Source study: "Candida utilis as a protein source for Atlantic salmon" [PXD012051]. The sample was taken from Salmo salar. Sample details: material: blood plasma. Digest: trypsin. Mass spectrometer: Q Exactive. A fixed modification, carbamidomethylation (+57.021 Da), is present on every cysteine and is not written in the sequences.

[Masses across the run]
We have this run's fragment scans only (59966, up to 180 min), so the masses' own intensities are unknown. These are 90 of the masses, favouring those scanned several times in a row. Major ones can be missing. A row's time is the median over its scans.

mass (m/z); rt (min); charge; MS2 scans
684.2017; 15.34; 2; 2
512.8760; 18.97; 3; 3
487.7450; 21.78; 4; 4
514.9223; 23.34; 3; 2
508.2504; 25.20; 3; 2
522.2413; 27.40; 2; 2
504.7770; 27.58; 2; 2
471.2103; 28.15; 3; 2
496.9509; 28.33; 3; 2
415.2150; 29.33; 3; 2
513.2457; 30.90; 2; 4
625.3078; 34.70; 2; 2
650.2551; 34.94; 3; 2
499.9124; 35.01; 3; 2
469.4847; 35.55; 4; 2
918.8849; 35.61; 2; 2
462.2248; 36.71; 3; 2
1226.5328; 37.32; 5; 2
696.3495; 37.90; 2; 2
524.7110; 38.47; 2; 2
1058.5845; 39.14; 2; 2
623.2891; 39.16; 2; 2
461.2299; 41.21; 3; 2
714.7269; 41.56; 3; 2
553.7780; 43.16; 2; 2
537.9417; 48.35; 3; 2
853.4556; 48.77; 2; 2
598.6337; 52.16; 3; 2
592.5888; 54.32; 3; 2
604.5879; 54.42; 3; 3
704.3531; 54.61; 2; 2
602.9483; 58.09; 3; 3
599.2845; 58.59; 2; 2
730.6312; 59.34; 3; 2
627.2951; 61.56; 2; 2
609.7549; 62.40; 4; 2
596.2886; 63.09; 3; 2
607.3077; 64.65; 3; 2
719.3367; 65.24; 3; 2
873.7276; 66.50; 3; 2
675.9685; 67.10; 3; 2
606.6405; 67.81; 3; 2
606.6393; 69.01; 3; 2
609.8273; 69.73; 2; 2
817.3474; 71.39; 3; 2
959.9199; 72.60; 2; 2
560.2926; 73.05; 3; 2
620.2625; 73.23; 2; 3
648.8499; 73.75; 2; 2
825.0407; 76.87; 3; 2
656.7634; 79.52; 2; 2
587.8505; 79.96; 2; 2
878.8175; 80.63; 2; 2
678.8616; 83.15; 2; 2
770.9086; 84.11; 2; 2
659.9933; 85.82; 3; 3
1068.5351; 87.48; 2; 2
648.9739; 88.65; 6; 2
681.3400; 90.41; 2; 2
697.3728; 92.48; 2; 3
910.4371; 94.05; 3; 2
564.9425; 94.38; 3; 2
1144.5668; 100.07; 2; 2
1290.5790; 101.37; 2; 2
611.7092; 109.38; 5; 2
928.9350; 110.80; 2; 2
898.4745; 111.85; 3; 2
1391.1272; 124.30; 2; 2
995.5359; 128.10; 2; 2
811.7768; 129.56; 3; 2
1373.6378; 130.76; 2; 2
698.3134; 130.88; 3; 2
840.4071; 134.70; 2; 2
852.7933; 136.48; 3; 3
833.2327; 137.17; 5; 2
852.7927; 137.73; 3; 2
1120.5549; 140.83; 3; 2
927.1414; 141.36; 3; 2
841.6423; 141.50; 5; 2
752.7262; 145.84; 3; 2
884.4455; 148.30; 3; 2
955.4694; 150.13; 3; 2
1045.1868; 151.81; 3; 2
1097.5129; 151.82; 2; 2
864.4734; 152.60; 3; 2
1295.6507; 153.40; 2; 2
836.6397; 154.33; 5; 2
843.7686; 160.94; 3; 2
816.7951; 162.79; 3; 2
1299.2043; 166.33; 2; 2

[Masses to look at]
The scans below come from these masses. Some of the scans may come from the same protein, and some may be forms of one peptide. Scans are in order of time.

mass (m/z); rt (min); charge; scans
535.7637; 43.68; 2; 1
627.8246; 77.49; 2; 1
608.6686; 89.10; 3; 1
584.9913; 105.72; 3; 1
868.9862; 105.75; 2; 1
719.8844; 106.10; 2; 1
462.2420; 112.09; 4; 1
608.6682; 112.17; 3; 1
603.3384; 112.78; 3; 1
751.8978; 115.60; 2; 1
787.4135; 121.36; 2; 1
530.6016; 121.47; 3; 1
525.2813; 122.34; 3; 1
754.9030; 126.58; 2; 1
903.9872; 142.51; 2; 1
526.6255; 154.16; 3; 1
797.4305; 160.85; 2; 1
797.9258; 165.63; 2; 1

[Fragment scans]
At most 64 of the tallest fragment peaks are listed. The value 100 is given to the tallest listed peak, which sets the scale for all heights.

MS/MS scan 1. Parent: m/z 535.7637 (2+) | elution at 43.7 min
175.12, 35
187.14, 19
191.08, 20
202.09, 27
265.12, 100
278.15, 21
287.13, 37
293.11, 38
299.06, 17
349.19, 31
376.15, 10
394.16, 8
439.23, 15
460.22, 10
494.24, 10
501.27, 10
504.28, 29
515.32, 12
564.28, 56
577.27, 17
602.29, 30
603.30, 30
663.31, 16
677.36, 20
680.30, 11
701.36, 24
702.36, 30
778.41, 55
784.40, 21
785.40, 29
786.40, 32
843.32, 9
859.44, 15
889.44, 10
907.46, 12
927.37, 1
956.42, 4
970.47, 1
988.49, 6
Rank 1: YETISQAMK (99%)
Annotation: 265.12 a2+, 278.15 y2+, 287.13 internal SQA, 293.11 b2+, 349.19 y3+, 376.15 b3-H2O+, 394.16 b3+, 460.22 y4-NH3+, 564.28 y5+, 677.36 y6+, 778.41 y7+, 889.44 y8-H2O+, 907.46 y8+

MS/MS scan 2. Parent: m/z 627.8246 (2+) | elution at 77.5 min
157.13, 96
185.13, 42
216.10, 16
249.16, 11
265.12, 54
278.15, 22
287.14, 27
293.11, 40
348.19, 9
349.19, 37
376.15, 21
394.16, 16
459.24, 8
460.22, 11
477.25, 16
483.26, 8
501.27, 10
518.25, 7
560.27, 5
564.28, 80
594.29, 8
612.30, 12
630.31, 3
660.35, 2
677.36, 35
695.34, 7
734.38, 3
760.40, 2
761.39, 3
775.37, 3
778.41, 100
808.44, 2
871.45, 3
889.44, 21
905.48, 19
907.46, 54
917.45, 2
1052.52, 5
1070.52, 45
Relative to scan 1, the neutral mass is about 184.12 Da heavier. Recurring here: that scan's y2+, y3+, y5+, y6+ and y8+.
Rank 1: ALYETISQAMK (99%)
Annotation: 157.13 a2+, 185.13 b2+, 216.10 internal SQ, 265.12 internal YE-CO, 278.15 y2+, 287.14 internal SQA, 293.11 internal YE, 348.19 b3+, 349.19 y3+, 376.15 internal YET-H2O, 394.16 internal YET, 459.24 y4-H2O+, 460.22 y4-NH3+, 477.25 y4+, 560.27 b5-H2O+, 564.28 y5+, 677.36 y6+, 761.39 y7-NH3+, 907.46 y8+, 1052.52 y9-H2O+, 1070.52 y9+

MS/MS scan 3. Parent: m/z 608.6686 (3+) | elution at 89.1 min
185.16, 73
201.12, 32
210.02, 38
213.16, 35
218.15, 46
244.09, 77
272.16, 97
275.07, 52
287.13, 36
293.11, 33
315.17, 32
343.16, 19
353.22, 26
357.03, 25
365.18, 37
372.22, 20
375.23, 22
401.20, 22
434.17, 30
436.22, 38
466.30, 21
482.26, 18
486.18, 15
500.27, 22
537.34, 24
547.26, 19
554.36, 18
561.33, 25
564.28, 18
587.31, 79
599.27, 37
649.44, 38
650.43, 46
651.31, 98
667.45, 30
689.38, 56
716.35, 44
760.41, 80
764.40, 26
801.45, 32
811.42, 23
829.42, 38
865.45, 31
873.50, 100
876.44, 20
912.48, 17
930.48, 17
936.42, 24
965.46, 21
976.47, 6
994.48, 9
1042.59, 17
Rank 1: QKLLALYETISQAM[Oxidation]KA (99%)
Annotation: 201.12 y2-NH3+, 218.15 y2+, 287.13 internal SQA, 353.22 b3-NH3+, 365.18 y3+, 372.22 y4-CH4SO+, 434.17 internal SQAM[Oxidation], 436.22 y4+, 466.30 b4-NH3+, 537.34 b5-NH3+, 547.26 y5-NH3+, 554.36 b5+, 564.28 y5+, 587.31 y6-CH4SO+, 649.44 b6-H2O+, 650.43 b6-NH3+, 651.31 y6+, 667.45 b6+, 764.40 y7+, 801.45 y8-CH4SO+, 865.45 y8+, 930.48 y9-CH4SO+, 976.47 y9-H2O+, 994.48 y9+, 1042.59 b9-H2O+

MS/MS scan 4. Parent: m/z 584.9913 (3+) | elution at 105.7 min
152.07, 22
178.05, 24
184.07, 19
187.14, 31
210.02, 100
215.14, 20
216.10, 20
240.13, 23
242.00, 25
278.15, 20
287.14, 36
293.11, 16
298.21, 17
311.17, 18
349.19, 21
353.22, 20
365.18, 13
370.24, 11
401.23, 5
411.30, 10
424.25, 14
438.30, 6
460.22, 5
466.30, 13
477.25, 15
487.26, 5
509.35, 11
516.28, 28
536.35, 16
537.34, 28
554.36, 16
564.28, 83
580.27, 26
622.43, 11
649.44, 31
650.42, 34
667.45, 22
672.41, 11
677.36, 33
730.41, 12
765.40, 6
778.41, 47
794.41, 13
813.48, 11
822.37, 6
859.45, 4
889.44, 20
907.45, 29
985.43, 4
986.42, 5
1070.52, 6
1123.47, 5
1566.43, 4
Relative to scan 3, the neutral mass is about 71.03 Da lighter. The peaks in common include scan 3's b5+ and b6+. Shifted by that mass: that scan's y4+ to 365.18 (y3+ here), y6+ to 580.27 (y5+ here), y8+ to 794.41 (y7+ here).
Rank 1: QKLLALYETISQAM[Oxidation]K (99%)
Annotation: 240.13 b2-NH3+, 287.14 internal SQA, 298.21 internal LLA, 353.22 b3-NH3+, 365.18 y3+, 370.24 b3+, 411.30 internal LLAL, 466.30 b4-NH3+, 516.28 y5-CH4SO+, 536.35 b5-H2O+, 537.34 b5-NH3+, 554.36 b5+, 580.27 y5+, 649.44 b6-H2O+, 650.42 b6-NH3+, 667.45 b6+, 730.41 b13++, 794.41 y7+, 813.48 b7-NH3+, 859.45 y8-CH4SO+

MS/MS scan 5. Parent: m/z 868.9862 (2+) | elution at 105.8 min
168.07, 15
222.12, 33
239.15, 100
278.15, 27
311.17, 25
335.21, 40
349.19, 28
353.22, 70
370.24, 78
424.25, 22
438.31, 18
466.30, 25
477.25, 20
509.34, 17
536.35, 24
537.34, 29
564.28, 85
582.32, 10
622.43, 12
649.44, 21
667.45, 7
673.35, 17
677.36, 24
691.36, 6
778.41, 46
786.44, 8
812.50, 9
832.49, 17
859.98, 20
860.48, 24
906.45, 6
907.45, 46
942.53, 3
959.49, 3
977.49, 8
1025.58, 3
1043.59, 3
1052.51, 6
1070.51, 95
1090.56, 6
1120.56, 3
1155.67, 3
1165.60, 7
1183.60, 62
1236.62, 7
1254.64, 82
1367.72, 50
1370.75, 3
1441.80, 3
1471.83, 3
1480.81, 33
Relative to scan 4, the neutral mass is about 15.99 Da lighter. The peaks in common include scan 4's b3+ and b6+. Shifted by that mass: that scan's y3+ to 349.19, y5+ to 564.28, y7+ to 778.41.
Rank 1: QKLLALYETISQAMK (99%)
Annotation: 239.15 b2-H2O+, 278.15 y2+, 349.19 y3+, 353.22 b3-NH3+, 370.24 b3+, 466.30 b4-NH3+, 477.25 y4+, 536.35 b5-H2O+, 537.34 b5-NH3+, 564.28 y5+, 649.44 b6-H2O+, 667.45 b6+, 677.36 y6+, 778.41 y7+, 812.50 b7-H2O+, 859.98 p-H2O++, 860.48 p-H2O++ M+1, 907.45 y8+, 942.53 b8-NH3+, 1052.51 y9-H2O+, 1070.51 y9+, 1155.67 b10-H2O+, 1165.60 y10-H2O+, 1183.60 y10+, 1236.62 y11-H2O+, 1254.64 y11+, 1367.72 y12+, 1441.80 b13-H2O+, 1480.81 y13+

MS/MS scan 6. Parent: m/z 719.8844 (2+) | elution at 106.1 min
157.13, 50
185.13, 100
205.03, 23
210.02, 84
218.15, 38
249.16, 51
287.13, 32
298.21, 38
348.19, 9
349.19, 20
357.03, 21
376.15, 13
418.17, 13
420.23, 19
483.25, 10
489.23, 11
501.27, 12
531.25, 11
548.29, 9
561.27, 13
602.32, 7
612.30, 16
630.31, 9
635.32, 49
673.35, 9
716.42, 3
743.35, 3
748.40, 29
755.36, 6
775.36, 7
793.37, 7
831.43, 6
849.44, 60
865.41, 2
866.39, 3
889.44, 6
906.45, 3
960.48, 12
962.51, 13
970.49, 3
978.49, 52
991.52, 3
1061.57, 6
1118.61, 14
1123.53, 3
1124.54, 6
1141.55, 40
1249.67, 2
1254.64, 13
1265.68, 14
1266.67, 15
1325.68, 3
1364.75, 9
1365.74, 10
Rank 1: LALYETISQAMKA (99%)
Annotation: 157.13 a2+, 185.13 b2+, 218.15 y2+, 287.13 internal SQA, 298.21 b3+, 348.19 internal ALY, 349.19 y3+, 418.17 internal SQAM, 420.23 y4+, 531.25 y5-NH3+, 548.29 y5+, 635.32 y6+, 673.35 b6-H2O+, 748.40 y7+, 849.44 y8+, 960.48 y9-H2O+, 978.49 y9+, 1141.55 y10+, 1254.64 y11+, 1325.68 y12+

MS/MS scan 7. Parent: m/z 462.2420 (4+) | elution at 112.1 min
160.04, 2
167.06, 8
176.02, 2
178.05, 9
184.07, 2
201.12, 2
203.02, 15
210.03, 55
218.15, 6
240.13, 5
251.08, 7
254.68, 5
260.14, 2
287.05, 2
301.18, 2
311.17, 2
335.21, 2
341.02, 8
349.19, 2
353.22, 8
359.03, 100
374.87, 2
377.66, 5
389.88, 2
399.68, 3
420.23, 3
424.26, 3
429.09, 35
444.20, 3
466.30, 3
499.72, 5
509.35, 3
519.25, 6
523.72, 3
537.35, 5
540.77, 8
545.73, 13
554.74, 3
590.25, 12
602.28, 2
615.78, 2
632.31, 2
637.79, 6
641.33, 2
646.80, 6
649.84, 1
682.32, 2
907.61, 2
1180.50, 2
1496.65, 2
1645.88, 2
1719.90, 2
Rank 1: QKLLALYETISQAMKA with a calcium ion in place of two protons (+37.947 Da); the site is not settled (40%)
Annotation: 201.12 y2-NH3+, 218.15 y2+, 240.13 b2-NH3+, 349.19 y3+, 353.22 b3-NH3+, 420.23 y4+, 466.30 b4-NH3+, 499.72 y9-H2O++, 537.35 b5-NH3+, 540.77 b9-H2O++, 590.25 y10++, 637.79 y11-H2O++, 641.33 b11-NH3++, 646.80 y11++, 649.84 b11++, 682.32 y12++

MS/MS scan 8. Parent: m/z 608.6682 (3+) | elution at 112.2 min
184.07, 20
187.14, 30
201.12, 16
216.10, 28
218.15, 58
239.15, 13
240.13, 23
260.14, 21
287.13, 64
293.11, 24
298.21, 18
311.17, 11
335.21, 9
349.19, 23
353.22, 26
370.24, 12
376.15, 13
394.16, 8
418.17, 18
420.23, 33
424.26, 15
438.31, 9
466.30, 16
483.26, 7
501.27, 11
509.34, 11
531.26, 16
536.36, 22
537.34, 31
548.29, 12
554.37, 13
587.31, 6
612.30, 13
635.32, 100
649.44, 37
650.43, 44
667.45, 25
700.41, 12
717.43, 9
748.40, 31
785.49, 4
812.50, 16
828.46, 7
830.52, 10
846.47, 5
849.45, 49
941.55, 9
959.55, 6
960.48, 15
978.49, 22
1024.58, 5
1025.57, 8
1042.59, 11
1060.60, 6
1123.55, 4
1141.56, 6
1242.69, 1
The same precursor as scan 3, but 23 min later. Recurring here: that scan's b5+, b6+ and y2+.
Rank 1: QKLLALYETISQAM[Oxidation]KA (90%)
Annotation: 201.12 y2-NH3+, 218.15 y2+, 239.15 b2-H2O+, 240.13 b2-NH3+, 287.13 internal SQA, 298.21 internal LLA, 353.22 b3-NH3+, 370.24 b3+, 376.15 internal YET-H2O, 394.16 internal YET, 466.30 b4-NH3+, 536.36 b5-H2O+, 537.34 b5-NH3+, 554.37 b5+, 587.31 y6-CH4SO+, 649.44 b6-H2O+, 650.43 b6-NH3+, 667.45 b6+, 812.50 b7-H2O+, 830.52 b7+, 941.55 b8-H2O+, 959.55 b8+, 1042.59 b9-H2O+, 1060.60 b9+

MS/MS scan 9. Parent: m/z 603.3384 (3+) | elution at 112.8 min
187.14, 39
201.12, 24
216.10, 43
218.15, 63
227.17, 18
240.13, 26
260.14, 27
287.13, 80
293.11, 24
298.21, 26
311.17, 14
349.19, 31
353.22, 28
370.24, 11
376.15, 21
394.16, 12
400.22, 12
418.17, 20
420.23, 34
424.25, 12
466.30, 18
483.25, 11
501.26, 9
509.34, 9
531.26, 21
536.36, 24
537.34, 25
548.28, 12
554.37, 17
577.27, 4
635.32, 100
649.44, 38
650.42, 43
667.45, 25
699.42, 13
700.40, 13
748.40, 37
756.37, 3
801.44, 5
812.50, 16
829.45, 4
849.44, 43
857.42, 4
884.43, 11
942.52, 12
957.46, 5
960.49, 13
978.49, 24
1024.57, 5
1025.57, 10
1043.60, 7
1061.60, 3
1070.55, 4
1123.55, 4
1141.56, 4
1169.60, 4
Against scan 8, the neutral mass is about 15.99 Da lighter. The peaks in common include scan 8's b3+, b5+, b6+ and y2+.
Rank 1: QKLLALYETISQAMKA (99%)
Annotation: 201.12 y2-NH3+, 216.10 internal SQ, 218.15 y2+, 227.17 internal LL, 240.13 b2-NH3+, 260.14 internal MK, 287.13 internal SQA, 293.11 internal YE, 298.21 internal LLA, 349.19 y3+, 353.22 b3-NH3+, 370.24 b3+, 376.15 internal YET-H2O, 394.16 internal YET, 400.22 internal ISQA, 418.17 internal SQAM, 420.23 y4+, 466.30 b4-NH3+, 531.26 y5-NH3+, 536.36 b5-H2O+, 537.34 b5-NH3+, 548.28 y5+, 554.37 b5+, 635.32 y6+, 649.44 b6-H2O+, 650.42 b6-NH3+, 667.45 b6+, 748.40 y7+, 812.50 b7-H2O+, 849.44 y8+, 942.52 b8-NH3+, 960.49 y9-H2O+, 978.49 y9+

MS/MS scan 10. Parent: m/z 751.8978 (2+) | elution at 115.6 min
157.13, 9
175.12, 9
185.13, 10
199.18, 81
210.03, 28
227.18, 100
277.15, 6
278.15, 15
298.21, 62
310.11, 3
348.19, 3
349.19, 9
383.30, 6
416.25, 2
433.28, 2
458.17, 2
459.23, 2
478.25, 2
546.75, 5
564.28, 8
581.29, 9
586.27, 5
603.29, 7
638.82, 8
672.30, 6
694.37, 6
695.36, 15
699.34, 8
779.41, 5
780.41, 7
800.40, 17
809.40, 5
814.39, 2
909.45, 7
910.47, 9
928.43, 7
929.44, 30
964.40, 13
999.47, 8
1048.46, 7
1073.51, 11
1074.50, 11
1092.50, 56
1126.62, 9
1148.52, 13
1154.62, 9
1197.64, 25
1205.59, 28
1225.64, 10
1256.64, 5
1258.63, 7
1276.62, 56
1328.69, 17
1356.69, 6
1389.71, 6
Rank 1: unidentified

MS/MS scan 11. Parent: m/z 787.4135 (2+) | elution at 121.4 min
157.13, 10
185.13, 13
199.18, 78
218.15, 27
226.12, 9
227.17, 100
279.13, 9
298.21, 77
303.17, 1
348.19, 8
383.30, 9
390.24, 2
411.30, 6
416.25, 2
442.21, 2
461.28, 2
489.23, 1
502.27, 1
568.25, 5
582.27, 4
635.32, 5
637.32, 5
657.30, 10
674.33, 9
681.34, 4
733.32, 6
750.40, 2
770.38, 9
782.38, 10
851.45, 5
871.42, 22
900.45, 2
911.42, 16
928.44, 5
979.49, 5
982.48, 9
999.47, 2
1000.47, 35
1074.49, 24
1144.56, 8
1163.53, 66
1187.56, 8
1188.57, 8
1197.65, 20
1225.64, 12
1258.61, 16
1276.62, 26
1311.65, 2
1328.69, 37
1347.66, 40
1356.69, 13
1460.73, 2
Rank 1: not identified

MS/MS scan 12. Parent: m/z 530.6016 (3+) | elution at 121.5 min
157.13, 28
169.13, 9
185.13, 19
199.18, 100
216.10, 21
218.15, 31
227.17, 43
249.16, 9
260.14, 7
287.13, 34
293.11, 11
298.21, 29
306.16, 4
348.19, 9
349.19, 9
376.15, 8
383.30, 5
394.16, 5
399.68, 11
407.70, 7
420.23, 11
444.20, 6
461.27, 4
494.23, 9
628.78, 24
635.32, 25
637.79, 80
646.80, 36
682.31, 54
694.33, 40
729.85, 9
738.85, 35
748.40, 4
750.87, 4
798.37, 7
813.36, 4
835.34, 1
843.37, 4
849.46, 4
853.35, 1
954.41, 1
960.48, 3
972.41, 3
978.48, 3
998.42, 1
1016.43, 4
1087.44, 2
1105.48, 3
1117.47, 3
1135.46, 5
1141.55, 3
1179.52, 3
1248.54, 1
Rank 1: no confident match

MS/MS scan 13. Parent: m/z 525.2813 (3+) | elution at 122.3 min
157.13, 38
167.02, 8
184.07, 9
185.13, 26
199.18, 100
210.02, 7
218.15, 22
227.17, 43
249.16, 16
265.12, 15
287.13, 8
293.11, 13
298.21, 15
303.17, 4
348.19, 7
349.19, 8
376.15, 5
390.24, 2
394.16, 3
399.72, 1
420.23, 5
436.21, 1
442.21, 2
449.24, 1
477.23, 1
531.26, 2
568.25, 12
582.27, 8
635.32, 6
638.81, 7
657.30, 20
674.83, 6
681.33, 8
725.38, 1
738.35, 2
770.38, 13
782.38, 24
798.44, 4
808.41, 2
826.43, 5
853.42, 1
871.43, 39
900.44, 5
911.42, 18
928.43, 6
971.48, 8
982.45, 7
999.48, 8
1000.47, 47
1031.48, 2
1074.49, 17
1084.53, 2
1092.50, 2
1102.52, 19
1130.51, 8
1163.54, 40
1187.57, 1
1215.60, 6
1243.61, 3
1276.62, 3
Against scan 6, this peptide measures about 135.07 Da heavier. The peaks in common include scan 6's y2+, y3+, y4+ and y6+. Moved by the same mass: scan 6's y10+ to 1276.62 (y11+ here).
Rank 1: LLALYETISQAMKA plus a sodium ion in place of a proton (+21.982 Da), site not determined (90%)
Annotation: 157.13 internal LA-CO, 185.13 internal LA, 199.18 a2+, 218.15 y2+, 227.17 b2+, 287.13 internal SQA, 298.21 b3+, 348.19 internal ALY, 349.19 y3+, 420.23 y4+, 531.26 y5-NH3+, 582.27 y10++, 635.32 y6+, 638.81 y11++, 725.38 b6+, 798.44 a7+, 826.43 b7+, 982.45 y9-H2O+, 1000.47 y9+, 1163.54 y10+, 1276.62 y11+

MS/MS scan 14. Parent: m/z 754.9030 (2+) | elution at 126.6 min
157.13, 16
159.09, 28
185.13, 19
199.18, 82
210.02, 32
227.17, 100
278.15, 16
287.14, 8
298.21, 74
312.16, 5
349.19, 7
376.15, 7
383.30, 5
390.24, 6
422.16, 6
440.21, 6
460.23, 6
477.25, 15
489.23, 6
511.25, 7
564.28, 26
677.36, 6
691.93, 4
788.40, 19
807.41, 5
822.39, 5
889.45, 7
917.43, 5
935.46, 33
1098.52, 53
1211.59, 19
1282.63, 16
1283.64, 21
Against scan 5, the neutral mass is about 228.17 Da lighter. Shared peaks include scan 5's y2+, y3+, y4+, y5+ and y6+.
Rank 1: LLALYET[Formyl]ISQAMK (85%)
Annotation: 157.13 internal LA-CO, 185.13 internal LA, 199.18 a2+, 227.17 b2+, 278.15 y2+, 287.14 internal SQA, 298.21 b3+, 349.19 y3+, 422.16 internal YET[Formyl], 460.23 y4-NH3+, 477.25 y4+, 564.28 y5+, 677.36 y6+, 788.40 y7-H2O+, 917.43 y8-H2O+, 935.46 y8+, 1098.52 y9+, 1211.59 y10+, 1282.63 y11+, 1283.64 y11+ M+1

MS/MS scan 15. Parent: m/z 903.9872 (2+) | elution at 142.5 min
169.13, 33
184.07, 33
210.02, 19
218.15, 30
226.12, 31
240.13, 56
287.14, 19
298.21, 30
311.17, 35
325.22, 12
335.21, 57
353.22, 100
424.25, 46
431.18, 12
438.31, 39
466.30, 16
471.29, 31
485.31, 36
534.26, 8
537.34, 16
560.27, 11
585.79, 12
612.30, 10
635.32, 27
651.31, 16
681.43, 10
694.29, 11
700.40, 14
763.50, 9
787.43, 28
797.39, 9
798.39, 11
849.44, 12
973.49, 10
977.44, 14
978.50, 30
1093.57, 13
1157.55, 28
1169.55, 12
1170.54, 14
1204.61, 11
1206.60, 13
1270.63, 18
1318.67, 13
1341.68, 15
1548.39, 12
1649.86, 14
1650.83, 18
Relative to scan 8, the neutral mass is about 17.02 Da lighter. Shared peaks include scan 8's y2+. Moved by the same mass: that scan's b3+ to 353.22, b5+ to 537.34.
Rank 1: [Gln->pyro-Glu]-QKLLALYETISQAM[Oxidation]KA (90%)
Annotation: 218.15 y2+, 240.13 b2+, 287.14 internal SQA, 298.21 internal LLA, 325.22 a3+, 335.21 b3-H2O+, 353.22 b3+, 438.31 a4+, 466.30 b4+, 537.34 b5+, 651.31 y6+, 700.40 y7-CH4SO+, 1157.55 y10+, 1270.63 y11+, 1341.68 y12+

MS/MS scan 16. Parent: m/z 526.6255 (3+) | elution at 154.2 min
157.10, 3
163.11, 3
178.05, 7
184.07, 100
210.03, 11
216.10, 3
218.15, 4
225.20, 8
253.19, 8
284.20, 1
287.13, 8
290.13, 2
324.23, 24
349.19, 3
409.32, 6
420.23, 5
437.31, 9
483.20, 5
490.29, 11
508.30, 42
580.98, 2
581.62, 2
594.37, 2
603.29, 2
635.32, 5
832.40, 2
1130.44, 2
Compared with scan 13, the neutral mass is about 4.03 Da heavier. Shared peaks include that scan's y2+, y3+, y4+ and y6+.
Rank 1: [Delta:H(2)C(2)]-LLALYETISQAMKA (85%)
Annotation: 218.15 y2+, 225.20 a2+, 253.19 b2+, 287.13 internal SQA, 324.23 b3+, 349.19 y3+, 409.32 a4+, 420.23 y4+, 437.31 b4+, 635.32 y6+

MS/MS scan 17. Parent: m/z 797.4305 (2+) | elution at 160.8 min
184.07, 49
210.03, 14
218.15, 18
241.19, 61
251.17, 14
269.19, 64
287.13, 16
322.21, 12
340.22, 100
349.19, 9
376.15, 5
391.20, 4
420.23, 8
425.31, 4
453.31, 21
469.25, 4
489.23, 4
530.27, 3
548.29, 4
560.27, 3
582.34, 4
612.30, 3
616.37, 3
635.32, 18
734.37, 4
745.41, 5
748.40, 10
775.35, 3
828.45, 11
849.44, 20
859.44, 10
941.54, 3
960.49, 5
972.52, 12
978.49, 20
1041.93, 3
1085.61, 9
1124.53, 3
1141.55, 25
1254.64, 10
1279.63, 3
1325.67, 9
Against scan 16, the neutral mass is about 15.99 Da heavier. Recurring here: that scan's y2+, y3+, y4+ and y6+. Shifted by that mass: that scan's b2+ to 269.19, b3+ to 340.22, b4+ to 453.31.
Rank 1: [Acetyl]-LLALYETISQAMKA (85%)
Annotation: 218.15 y2+, 241.19 a2+, 251.17 b2-H2O+, 269.19 b2+, 287.13 internal SQA, 322.21 b3-H2O+, 340.22 b3+, 349.19 y3+, 420.23 y4+, 425.31 a4+, 453.31 b4+, 548.29 y5+, 616.37 b5+, 635.32 y6+, 745.41 b6+, 748.40 y7+, 828.45 b7-H2O+, 849.44 y8+, 941.54 b8-H2O+, 960.49 y9-H2O+, 978.49 y9+, 1124.53 y10-NH3+, 1141.55 y10+, 1254.64 y11+, 1325.67 y12+

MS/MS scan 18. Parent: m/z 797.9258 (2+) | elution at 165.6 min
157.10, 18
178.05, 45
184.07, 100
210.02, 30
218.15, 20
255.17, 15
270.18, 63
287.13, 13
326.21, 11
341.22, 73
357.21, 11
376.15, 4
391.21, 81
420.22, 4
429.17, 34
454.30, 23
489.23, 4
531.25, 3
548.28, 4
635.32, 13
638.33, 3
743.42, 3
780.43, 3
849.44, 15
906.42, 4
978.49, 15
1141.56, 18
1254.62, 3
Compared with scan 17, this peptide measures about 0.99 Da heavier. The peaks in common include scan 17's y2+, y4+, y5+, y6+, y8+, y9+, y10+ and y11+. Shifted by that mass: scan 17's b2+ to 270.18, b3+ to 341.22, b4+ to 454.30.
Rank 1: [Carbamyl]-LLALYETISQAMKA (90%)
Annotation: 157.10 b1+, 218.15 y2+, 270.18 b2+, 287.13 internal SQA, 341.22 b3+, 420.22 y4+, 454.30 b4+, 531.25 y5-NH3+, 548.28 y5+, 635.32 y6+, 849.44 y8+, 978.49 y9+, 1141.56 y10+, 1254.62 y11+

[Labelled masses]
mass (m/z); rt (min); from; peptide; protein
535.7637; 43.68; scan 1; YETISQAMK; Apolipoprotein A-I isoform X1 (A0A1S3NQ06)
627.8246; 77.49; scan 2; ALYETISQAMK; Apolipoprotein A-I isoform X1 (A0A1S3NQ06)
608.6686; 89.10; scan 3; QKLLALYETISQAM[Oxidation]KA; Apolipoprotein A-I isoform X1 (A0A1S3NQ06)
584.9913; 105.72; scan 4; QKLLALYETISQAM[Oxidation]K; Apolipoprotein A-I isoform X1 (A0A1S3NQ06)
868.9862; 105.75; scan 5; QKLLALYETISQAMK; Apolipoprotein A-I isoform X1 (A0A1S3NQ06)
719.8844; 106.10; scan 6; LALYETISQAMKA; Apolipoprotein A-I isoform X1 (A0A1S3NQ06)
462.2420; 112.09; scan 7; QKLLALYETISQAMKA + a calcium ion in place of two protons (+37.947 Da) (site open) (only a guess); Apolipoprotein A-I isoform X1 (A0A1S3NQ06), if the peptide is right
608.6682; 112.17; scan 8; QKLLALYETISQAM[Oxidation]KA; Apolipoprotein A-I isoform X1 (A0A1S3NQ06)
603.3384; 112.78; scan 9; QKLLALYETISQAMKA; Apolipoprotein A-I isoform X1 (A0A1S3NQ06)
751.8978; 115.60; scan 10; no label; -
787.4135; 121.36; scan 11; no label; -
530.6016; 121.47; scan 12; no label; -
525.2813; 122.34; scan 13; LLALYETISQAMKA + a sodium ion in place of a proton (+21.982 Da) (site open); Apolipoprotein A-I isoform X1 (A0A1S3NQ06)
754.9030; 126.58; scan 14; LLALYET[Formyl]ISQAMK; Apolipoprotein A-I isoform X1 (A0A1S3NQ06)
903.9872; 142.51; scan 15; [Gln->pyro-Glu]-QKLLALYETISQAM[Oxidation]KA; Apolipoprotein A-I isoform X1 (A0A1S3NQ06)
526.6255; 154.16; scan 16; [Delta:H(2)C(2)]-LLALYETISQAMKA; Apolipoprotein A-I isoform X1 (A0A1S3NQ06)
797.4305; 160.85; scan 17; [Acetyl]-LLALYETISQAMKA; Apolipoprotein A-I isoform X1 (A0A1S3NQ06)
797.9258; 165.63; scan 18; [Carbamyl]-LLALYETISQAMKA; Apolipoprotein A-I isoform X1 (A0A1S3NQ06)

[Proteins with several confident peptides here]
- Scans 1, 2, 3, 4, 5, 6, 8, 9, 13, 14, 15, 16, 17 and 18: 7 peptides of Apolipoprotein A-I isoform X1 (LOC100136573, A0A1S3NQ06). These scans cover residues 247-262 of its 262 residues. Scan 7 may belong here too.